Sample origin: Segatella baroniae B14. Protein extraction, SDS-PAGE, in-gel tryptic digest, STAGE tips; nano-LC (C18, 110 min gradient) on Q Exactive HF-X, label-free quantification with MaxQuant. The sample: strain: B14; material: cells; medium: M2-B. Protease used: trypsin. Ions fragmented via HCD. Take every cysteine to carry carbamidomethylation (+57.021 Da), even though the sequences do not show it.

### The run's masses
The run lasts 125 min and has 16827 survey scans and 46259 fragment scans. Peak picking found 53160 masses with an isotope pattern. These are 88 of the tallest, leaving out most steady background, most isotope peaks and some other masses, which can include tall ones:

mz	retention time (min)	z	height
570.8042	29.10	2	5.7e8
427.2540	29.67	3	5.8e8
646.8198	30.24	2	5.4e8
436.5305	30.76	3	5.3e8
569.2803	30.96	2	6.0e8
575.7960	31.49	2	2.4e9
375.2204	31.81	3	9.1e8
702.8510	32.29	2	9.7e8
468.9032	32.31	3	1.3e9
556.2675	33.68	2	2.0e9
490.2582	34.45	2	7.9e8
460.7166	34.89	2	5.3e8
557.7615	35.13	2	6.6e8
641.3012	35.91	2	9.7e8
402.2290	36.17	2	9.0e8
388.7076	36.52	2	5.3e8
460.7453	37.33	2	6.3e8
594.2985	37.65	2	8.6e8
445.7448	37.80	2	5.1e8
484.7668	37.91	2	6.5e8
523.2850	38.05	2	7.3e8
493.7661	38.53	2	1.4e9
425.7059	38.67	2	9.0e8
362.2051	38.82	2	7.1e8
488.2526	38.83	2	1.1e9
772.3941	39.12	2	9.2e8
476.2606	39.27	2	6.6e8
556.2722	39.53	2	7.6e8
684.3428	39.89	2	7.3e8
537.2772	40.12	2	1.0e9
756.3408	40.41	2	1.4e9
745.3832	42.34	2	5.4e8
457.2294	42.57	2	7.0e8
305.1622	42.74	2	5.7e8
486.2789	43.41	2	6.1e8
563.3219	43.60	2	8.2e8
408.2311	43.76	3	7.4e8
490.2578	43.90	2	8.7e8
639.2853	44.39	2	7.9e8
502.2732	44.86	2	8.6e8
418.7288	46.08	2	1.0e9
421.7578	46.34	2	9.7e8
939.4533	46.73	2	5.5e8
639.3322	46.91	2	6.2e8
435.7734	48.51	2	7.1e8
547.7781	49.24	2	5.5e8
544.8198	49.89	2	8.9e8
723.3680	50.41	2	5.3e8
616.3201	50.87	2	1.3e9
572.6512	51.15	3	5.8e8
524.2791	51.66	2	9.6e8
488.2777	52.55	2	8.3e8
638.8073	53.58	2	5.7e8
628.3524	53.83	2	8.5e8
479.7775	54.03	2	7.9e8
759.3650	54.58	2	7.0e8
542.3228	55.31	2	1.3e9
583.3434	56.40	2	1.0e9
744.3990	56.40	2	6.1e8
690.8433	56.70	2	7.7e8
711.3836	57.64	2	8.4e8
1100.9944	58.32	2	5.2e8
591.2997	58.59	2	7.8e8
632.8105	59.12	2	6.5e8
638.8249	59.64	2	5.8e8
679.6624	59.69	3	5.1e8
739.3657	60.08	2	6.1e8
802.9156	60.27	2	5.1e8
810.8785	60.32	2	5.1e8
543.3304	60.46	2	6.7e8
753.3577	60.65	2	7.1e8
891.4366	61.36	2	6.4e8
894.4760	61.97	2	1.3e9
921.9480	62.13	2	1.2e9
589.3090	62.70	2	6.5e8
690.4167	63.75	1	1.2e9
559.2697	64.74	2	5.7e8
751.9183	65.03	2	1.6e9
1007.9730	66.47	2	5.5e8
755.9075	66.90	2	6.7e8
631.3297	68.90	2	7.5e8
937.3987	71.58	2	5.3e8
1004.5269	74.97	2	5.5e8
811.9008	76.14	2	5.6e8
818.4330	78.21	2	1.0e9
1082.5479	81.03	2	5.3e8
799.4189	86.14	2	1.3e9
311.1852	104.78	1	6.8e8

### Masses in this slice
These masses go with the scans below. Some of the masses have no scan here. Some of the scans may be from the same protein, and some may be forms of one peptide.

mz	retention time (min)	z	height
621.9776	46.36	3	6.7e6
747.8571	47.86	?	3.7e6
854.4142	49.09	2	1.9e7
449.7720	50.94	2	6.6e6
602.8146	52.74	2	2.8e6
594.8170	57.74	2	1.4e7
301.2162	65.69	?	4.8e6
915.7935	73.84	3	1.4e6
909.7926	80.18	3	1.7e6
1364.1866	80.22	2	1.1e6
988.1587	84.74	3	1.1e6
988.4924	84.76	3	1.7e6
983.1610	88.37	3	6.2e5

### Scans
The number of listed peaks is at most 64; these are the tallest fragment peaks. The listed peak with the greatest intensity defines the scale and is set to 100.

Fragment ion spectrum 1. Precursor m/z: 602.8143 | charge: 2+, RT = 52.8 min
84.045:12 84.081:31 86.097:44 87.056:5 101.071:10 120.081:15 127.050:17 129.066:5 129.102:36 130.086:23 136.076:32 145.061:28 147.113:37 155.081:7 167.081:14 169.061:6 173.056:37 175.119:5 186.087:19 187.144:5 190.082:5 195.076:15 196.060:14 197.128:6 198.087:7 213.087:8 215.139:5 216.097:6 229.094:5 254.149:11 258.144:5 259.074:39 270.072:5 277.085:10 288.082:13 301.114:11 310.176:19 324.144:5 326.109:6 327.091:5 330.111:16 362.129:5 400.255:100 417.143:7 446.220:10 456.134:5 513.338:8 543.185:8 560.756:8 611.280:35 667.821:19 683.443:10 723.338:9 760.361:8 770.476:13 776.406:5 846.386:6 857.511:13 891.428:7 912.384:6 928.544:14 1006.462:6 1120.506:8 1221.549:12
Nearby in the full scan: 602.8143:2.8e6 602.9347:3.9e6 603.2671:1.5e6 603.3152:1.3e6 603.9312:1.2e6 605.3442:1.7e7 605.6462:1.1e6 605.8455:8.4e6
Peak labels:
147.11  y1 +K
400.26  y4 +PGV
513.34  y5 +I
683.44  y7 +GL
770.48  y8 +S
857.51  y9 +S
928.54  y10 +A
277.09  b2 +EM[Oxidation]
129.10  y1-H2O
130.09  y1-NH3
213.09  b2-CH4SO
259.07  b2-H2O
330.11  b3-H2O
417.14  b4-H2O
254.15  int(PGV)
258.14  int(SGL)
84.05  imm. E-H2O
84.08  imm. K-NH3
86.10  imm. L/I
Candidate: EM[Oxidation]ASSGLIPGVK
Confidence: very high

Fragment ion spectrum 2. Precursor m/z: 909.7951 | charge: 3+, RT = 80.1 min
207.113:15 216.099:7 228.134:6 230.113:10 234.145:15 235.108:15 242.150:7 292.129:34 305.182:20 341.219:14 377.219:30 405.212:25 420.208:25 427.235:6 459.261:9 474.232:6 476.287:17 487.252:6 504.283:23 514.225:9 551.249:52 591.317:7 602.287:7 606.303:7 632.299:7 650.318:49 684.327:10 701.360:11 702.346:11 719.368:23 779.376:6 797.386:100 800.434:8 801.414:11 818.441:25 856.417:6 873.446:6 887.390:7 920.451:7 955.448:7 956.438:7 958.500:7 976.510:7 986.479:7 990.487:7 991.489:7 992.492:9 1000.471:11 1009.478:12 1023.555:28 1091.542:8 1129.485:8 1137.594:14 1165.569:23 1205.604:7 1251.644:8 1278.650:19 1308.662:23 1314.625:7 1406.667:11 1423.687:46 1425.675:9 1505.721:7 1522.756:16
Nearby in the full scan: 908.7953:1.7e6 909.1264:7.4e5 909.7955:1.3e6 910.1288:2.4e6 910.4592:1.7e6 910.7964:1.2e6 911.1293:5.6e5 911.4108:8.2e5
Peak labels:
234.15  y2 +SK
305.18  y3 +A
420.21  y4 +D
551.25  y5 +M
650.32  y6 +V
797.39  y7 +F
1023.56  y9 +LL
1137.59  y10 +N
1251.64  y11 +N
1308.66  y12 +G
1423.69  y13 +D
1522.76  y14 +V
235.11  b2 +YA
292.13  b3 +G
405.21  b4 +L
504.28  b5 +V
591.32  b6 +S
719.37  b7 +Q
818.44  b8 +V
976.51  b10 +GT
779.38  y7-H2O
1406.67  y13-NH3
1505.72  y14-NH3
701.36  b7-H2O
702.35  b7-NH3
800.43  b8-H2O
801.41  b8-NH3
958.50  b10-H2O
207.11  a2
377.22  a4
476.29  a5
216.10  int(SQ)
228.13  int(QV)
230.11  int(TQ)
242.15  int(AGL)
341.22  int(NLL)
Candidate: YAGLVSQVGTTQVDGNNLLFVMDASK
Confidence: very high

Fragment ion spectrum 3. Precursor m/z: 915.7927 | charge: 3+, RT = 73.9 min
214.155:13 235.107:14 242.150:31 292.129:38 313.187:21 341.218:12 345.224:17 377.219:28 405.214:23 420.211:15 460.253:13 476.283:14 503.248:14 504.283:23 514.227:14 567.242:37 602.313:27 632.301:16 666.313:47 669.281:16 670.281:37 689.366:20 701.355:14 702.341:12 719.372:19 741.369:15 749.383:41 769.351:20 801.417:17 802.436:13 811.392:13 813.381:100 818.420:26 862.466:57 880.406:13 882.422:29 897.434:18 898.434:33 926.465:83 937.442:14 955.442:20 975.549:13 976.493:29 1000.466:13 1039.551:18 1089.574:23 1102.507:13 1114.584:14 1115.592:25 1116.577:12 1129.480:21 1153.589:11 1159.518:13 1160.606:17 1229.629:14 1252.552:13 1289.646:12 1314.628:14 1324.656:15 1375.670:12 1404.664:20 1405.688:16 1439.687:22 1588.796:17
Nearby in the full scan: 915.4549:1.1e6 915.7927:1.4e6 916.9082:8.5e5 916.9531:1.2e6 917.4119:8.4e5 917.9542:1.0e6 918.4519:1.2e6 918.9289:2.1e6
Peak labels:
420.21  y4
567.24  y5 +M[Oxidation]
666.31  y6 +V
813.38  y7 +F
926.47  y8 +L
1039.55  y9 +L
1153.59  y10 +N
1324.66  y12 +GN
1439.69  y13 +D
235.11  b2 +YA
292.13  b3 +G
405.21  b4 +L
504.28  b5 +V
719.37  b7 +SQ
503.25  y5-CH4SO
602.31  y6-CH4SO
749.38  y7-CH4SO
862.47  y8-CH4SO
975.55  y9-CH4SO
701.36  b7-H2O
702.34  b7-NH3
801.42  b8-NH3
377.22  a4
242.15  int(AGL)
341.22  int(NLL)
Candidate: YAGLVSQVGTTQVDGNNLLFVM[Oxidation]DASK selected as M+2
Confidence: very high

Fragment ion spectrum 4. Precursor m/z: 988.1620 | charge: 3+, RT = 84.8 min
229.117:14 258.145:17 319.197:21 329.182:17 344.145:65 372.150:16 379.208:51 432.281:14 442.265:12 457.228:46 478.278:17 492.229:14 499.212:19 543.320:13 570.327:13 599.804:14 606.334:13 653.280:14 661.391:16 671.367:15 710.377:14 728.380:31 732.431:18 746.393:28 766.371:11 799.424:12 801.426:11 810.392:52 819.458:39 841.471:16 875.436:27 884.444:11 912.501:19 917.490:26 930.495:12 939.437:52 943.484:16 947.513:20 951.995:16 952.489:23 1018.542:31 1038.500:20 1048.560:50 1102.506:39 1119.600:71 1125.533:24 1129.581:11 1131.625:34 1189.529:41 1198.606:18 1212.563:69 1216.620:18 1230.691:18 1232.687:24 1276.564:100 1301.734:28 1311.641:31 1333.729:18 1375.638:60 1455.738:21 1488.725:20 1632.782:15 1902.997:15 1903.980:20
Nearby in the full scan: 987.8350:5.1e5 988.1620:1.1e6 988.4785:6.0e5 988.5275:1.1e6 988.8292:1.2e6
Peak labels:
379.21  y3 +GFR
478.28  y4 +V
606.33  y5 +Q
810.39  y7 +GM[Oxidation]
939.44  y8 +E
1102.51  y9 +Y
1189.53  y10 +S
1276.56  y11 +S
1375.64  y12 +V
1488.73  y13 +L
1632.78  y15 +GS
258.15  b3 +SIG
329.18  b4 +A
442.27  b5 +L
543.32  b6 +T
1129.58  b12
1216.62  b13 +S
746.39  y7-CH4SO
875.44  y8-CH4SO
1038.50  y9-CH4SO
1125.53  y10-CH4SO
1212.56  y11-CH4SO
1311.64  y12-CH4SO
884.44  b10-H2O
1198.61  b13-H2O
1455.74  b16-H2O
Candidate: SIGALTGNSTLNSLGSLVSSYEGM[Oxidation]QVGFR selected as M+1
Confidence: very high

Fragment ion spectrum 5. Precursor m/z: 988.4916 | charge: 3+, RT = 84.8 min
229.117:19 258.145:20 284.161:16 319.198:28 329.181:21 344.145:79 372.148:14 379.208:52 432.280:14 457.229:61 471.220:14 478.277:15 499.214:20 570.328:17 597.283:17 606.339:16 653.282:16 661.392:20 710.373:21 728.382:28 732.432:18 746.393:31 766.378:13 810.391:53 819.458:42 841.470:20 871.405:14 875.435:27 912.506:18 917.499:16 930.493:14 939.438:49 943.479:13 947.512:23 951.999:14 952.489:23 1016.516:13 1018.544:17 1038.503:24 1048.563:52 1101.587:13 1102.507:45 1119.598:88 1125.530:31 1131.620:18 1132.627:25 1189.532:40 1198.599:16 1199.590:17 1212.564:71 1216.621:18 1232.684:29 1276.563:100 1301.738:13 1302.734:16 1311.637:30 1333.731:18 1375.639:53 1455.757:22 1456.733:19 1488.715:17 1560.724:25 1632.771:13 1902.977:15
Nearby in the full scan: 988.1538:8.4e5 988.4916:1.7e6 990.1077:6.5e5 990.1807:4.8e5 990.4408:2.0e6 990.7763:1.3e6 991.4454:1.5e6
Peak labels:
379.21  y3 +GFR
478.28  y4 +V
606.34  y5 +Q
810.39  y7 +GM[Oxidation]
939.44  y8 +E
1102.51  y9 +Y
1189.53  y10 +S
1276.56  y11 +S
1375.64  y12 +V
1488.72  y13 +L
1632.77  y15 +GS
258.15  b3 +SIG
329.18  b4 +A
1216.62  b13
746.39  y7-CH4SO
875.44  y8-CH4SO
1038.50  y9-CH4SO
1125.53  y10-CH4SO
1212.56  y11-CH4SO
1311.64  y12-CH4SO
1198.60  b13-H2O
1199.59  b13-NH3
1455.76  b16-H2O
1456.73  b16-NH3
Candidate: SIGALTGNSTLNSLGSLVSSYEGM[Oxidation]QVGFR selected as M+2
Confidence: very high

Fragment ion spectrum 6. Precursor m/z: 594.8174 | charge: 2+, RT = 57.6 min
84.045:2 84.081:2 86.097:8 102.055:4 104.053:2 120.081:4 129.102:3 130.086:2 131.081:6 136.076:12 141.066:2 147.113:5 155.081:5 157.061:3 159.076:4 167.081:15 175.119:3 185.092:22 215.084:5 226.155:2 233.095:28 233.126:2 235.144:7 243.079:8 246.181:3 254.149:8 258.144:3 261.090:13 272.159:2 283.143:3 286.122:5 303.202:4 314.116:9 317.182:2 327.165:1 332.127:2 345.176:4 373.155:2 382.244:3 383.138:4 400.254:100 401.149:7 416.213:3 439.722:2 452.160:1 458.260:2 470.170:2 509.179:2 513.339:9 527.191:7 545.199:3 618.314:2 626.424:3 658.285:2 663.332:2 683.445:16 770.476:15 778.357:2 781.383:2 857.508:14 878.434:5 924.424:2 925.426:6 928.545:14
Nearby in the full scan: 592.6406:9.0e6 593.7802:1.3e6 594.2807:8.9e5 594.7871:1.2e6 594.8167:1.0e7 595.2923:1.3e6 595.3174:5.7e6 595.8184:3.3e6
Relative to scan 1, this peptide measures about 15.99 Da lighter. Shared peaks include scan 1's y1, y4, y5, y7, y8, y9 and y10. Moved by the same mass: scan 1's b2 to 261.09.
Peak labels:
147.11  y1 +K
246.18  y2 +V
303.20  y3 +G
400.25  y4 +P
513.34  y5 +I
626.42  y6 +L
683.45  y7 +G
770.48  y8 +S
857.51  y9 +S
928.55  y10 +A
261.09  b2 +EM
332.13  b3 +A
129.10  y1-H2O
130.09  y1-NH3
382.24  y4-H2O
243.08  b2-H2O
314.12  b3-H2O
401.15  b4-H2O
545.20  b6-H2O
658.29  b7-H2O
102.06  a1
233.10  a2
131.08  int(AS-CO)
141.07  int(AS-H2O)
155.08  int(PG)
159.08  int(AS)
254.15  int(PGV)
258.14  int(SGL)
345.18  int(SSGL)
84.05  imm. E-H2O
84.08  imm. K-NH3
86.10  imm. L/I
104.05  imm. M
Candidate: EMASSGLIPGVK
Confidence: very high

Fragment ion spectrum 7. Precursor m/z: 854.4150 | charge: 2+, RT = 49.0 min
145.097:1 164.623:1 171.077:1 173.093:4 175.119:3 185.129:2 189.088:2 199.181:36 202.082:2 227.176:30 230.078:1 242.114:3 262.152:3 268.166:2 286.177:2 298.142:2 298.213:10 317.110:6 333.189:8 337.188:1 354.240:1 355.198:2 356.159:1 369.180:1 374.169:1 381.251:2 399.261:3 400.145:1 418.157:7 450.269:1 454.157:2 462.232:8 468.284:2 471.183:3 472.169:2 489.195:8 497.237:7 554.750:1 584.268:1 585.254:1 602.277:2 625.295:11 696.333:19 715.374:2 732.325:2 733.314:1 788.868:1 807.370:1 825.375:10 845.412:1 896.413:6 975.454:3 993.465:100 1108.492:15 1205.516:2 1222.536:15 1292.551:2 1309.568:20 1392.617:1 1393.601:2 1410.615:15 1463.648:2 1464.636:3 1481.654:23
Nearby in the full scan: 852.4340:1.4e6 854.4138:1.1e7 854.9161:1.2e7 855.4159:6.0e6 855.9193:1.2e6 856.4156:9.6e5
Peak labels:
175.12  y1 +R
262.15  y2 +S
333.19  y3 +A
462.23  y4 +E
625.30  y5 +Y
696.33  y6 +A
825.38  y7 +E
896.41  y8 +A
993.47  y9 +P
497.24  y9²⁺
1108.49  y10 +D
554.75  y10²⁺
1222.54  y11 +N
1309.57  y12 +S
1410.62  y13 +T
1481.65  y14 +A
227.18  b2 +II
298.21  b3 +A
399.26  b4 +T
807.37  y7-H2O
975.45  y9-H2O
1205.52  y11-NH3
1292.55  y12-NH3
1392.62  y13-H2O
1393.60  y13-NH3
1463.65  y14-H2O
1464.64  y14-NH3
732.33  y14-H2O²⁺
788.87  y15-H2O²⁺
381.25  b4-H2O
468.28  b5-H2O
199.18  a2
845.41  precursor-H2O²⁺
145.10  int(AT-CO)
171.08  int(TS-H2O)
173.09  int(AT)
185.13  int(IA)
189.09  int(TS)
202.08  int(SN)
230.08  int(ND)
268.17  int(IAT-H2O)
286.18  int(IAT)
298.14  int(PAE)
317.11  int(SND)
369.18  int(PAEA)
374.17  int(ATSN)
418.16  int(TSND)
Candidate: IIATSNDPAEAYEASR
Confidence: very high

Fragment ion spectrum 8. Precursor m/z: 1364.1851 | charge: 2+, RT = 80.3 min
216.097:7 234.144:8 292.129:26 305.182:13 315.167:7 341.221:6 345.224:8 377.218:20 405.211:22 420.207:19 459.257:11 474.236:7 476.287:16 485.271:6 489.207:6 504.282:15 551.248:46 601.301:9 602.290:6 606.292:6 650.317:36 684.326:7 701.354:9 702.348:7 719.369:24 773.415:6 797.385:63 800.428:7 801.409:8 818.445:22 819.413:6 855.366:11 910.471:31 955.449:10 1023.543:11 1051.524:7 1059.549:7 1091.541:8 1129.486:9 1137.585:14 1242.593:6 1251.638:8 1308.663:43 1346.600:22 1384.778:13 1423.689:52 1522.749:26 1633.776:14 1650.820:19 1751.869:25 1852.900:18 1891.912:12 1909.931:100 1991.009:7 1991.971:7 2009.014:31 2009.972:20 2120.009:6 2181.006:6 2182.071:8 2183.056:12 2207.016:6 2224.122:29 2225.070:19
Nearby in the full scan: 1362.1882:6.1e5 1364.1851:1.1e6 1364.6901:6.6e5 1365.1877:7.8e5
The same neutral mass as scan 2, at another charge and at about the same time. The peaks in common include that scan's y6, y7, y9, y10, y11, y12, y13 and y14.
Peak labels:
234.14  y2 +SK
305.18  y3 +A
420.21  y4 +D
551.25  y5 +M
650.32  y6 +V
797.39  y7 +F
910.47  y8 +L
1023.54  y9 +L
1137.59  y10 +N
1251.64  y11 +N
1308.66  y12 +G
1423.69  y13 +D
1522.75  y14 +V
1650.82  y15 +Q
1751.87  y16 +T
1852.90  y17 +T
1909.93  y18 +G
2009.01  y19 +V
2224.12  y21 +SQ
292.13  b3 +YAG
405.21  b4 +L
504.28  b5 +V
719.37  b7 +SQ
818.45  b8 +V
1633.78  y15-NH3
1891.91  y18-H2O
1991.01  y19-H2O
1991.97  y19-NH3
2120.01  y20-NH3
701.35  b7-H2O
702.35  b7-NH3
800.43  b8-H2O
801.41  b8-NH3
1059.55  b11-H2O
377.22  a4
476.29  a5
216.10  int(SQ)
315.17  int(VSQ)
341.22  int(NLL)
Candidate: YAGLVSQVGTTQVDGNNLLFVMDASK
Confidence: very high

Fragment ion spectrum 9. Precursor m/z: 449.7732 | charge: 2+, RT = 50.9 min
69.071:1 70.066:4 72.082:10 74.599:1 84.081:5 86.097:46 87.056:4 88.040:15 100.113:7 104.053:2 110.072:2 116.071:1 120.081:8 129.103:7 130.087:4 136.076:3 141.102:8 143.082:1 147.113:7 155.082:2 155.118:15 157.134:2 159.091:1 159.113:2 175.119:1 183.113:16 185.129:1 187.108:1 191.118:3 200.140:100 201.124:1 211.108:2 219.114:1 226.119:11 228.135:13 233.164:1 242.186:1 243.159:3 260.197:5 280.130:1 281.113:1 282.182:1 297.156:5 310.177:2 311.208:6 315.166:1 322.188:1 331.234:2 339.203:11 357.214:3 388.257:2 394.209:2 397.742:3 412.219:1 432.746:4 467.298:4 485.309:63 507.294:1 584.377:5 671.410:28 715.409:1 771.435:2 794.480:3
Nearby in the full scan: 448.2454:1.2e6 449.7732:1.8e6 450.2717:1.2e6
Peak labels:
147.11  y1 +K
260.20  y2 +L
331.23  y3 +A
388.26  y4 +G
485.31  y5 +P
243.16  y5²⁺
584.38  y6 +V
671.41  y7 +S
228.14  b2 +NI
315.17  b3 +S
129.10  y1-H2O
130.09  y1-NH3
242.19  y2-H2O
211.11  b2-NH3
297.16  b3-H2O
87.06  a1
200.14  a2
155.08  int(PG)
157.13  int(AL-CO)
159.11  int(SV-CO)
183.11  int(IS-H2O)
185.13  int(AL)
187.11  int(SV)
201.12  int(IS)
226.12  int(PGA)
339.20  int(PGAL)
70.07  imm. P
72.08  imm. V
84.08  imm. K-NH3
86.10  imm. L/I
Candidate: NISVPGALK
Confidence: very high

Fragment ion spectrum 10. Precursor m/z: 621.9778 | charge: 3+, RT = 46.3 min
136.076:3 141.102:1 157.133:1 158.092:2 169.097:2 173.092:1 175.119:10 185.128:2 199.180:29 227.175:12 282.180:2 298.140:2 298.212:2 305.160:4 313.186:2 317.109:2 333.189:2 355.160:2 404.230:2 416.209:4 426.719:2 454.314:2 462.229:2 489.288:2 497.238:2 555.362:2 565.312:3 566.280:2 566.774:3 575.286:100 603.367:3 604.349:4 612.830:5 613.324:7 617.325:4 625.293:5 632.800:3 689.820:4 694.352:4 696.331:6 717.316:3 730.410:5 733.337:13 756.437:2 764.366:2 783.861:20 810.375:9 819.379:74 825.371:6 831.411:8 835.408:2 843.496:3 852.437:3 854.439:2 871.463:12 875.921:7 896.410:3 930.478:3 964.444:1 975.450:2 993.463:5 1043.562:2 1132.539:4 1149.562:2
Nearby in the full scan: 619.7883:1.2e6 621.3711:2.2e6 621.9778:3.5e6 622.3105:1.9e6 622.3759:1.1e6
Against scan 7, the neutral mass is about 156.10 Da heavier. The peaks in common include scan 7's b2, b3 and y1. Shifted by that mass, divided by the ion's charge: scan 7's y3 to 489.29 (y4 here), y6 to 852.44 (y7 here), y9 to 1149.56 (y10 here), y9²⁺ to 575.29 (y10²⁺ here), y10²⁺ to 632.80 (y11²⁺ here).
Peak labels:
175.12  y1 +R
489.29  y4 +ASR
852.44  y7 +AYE
426.72  y7²⁺
1149.56  y10 +PAE
575.29  y10²⁺
632.80  y11²⁺ +D
689.82  y12²⁺ +N
733.34  y13²⁺ +S
783.86  y14²⁺ +T
819.38  y15²⁺ +A
875.92  y16²⁺ +I
227.18  b2 +II
298.21  b3 +A
158.09  y1-NH3
764.37  y6-NH3
835.41  y7-NH3
964.44  y8-NH3
1132.54  y10-NH3
566.28  y10-H2O²⁺
566.77  y10-NH3²⁺
810.38  y15-H2O²⁺
199.18  a2
141.10  int(PA-CO)
157.13  int(IA-CO)
169.10  int(PA)
173.09  int(AT)
185.13  int(IA)
298.14  int(PAE)
317.11  int(SND)
136.08  imm. Y
Candidate: IIATSNDPAEAYEASRR
Confidence: very high

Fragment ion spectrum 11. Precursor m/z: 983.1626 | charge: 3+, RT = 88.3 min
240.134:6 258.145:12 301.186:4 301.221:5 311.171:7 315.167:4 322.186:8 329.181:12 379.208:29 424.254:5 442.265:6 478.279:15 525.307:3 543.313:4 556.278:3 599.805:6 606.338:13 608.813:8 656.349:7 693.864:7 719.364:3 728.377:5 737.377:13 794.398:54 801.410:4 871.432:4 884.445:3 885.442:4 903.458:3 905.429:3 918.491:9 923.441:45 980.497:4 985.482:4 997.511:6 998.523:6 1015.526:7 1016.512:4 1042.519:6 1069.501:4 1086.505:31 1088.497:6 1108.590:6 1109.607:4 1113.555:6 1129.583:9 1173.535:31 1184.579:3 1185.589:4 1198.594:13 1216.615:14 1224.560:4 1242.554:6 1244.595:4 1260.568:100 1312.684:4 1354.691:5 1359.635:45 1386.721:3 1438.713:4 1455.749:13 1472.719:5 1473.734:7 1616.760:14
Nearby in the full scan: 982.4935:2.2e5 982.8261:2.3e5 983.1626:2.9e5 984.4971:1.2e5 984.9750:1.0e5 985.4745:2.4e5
Peak labels:
322.19  y2 +FR
379.21  y3 +G
478.28  y4 +V
606.34  y5 +Q
737.38  y6 +M
794.40  y7 +G
923.44  y8 +E
1086.51  y9 +Y
1173.54  y10 +S
1260.57  y11 +S
1359.64  y12 +V
1472.72  y13 +L
1616.76  y15 +GS
258.15  b3 +SIG
329.18  b4 +A
442.27  b5 +L
543.31  b6 +T
801.41  b9 +GNS
1129.58  b12 +TLN
1216.62  b13 +S
1386.72  b15 +LG
905.43  y8-H2O
1242.55  y11-H2O
240.13  b3-H2O
311.17  b4-H2O
424.25  b5-H2O
525.31  b6-H2O
884.45  b10-H2O
998.52  b11-NH3
1312.68  b14-NH3
1455.75  b16-H2O
301.19  a4
315.17  int(LNS)
885.44  b10-H2O M+1
1473.73  y13 M+1
Candidate: SIGALTGNSTLNSLGSLVSSYEGMQVGFR selected as M+2
Confidence: very high

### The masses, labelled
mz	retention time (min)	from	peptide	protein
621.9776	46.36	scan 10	IIATSNDPAEAYEASRR	rpsN
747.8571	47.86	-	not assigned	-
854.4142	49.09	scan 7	IIATSNDPAEAYEASR	rpsN
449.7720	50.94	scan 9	NISVPGALK	Putative lipoprotein (D8DU84)
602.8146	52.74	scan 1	EM[Oxidation]ASSGLIPGVK	rpsN
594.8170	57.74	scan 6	EMASSGLIPGVK	rpsN
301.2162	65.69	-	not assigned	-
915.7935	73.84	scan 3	YAGLVSQVGTTQVDGNNLLFVM[Oxidation]DASK selected as M+2	DUF4923 domain-containing protein (D8DW53)
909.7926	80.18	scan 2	YAGLVSQVGTTQVDGNNLLFVMDASK	DUF4923 domain-containing protein (D8DW53)
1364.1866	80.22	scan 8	YAGLVSQVGTTQVDGNNLLFVMDASK	DUF4923 domain-containing protein (D8DW53)
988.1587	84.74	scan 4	SIGALTGNSTLNSLGSLVSSYEGM[Oxidation]QVGFR selected as M+1	DUF4923 domain-containing protein (D8DW53)
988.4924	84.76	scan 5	SIGALTGNSTLNSLGSLVSSYEGM[Oxidation]QVGFR selected as M+2	DUF4923 domain-containing protein (D8DW53)
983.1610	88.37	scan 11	SIGALTGNSTLNSLGSLVSSYEGMQVGFR selected as M+2	DUF4923 domain-containing protein (D8DW53)

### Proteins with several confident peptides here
- Scans 1, 6, 7 and 10: 3 peptides of Small ribosomal subunit protein uS14 (rpsN, D8E048, Segatella baroniae). These scans cover residues 30-46 and 85-96 of its 100 residues.
- Scans 2, 3, 4, 5, 8 and 11: 2 peptides of DUF4923 domain-containing protein (PBR_0721, D8DW53, Segatella baroniae). These scans cover residues 150-175 and 182-210 of its 213 residues.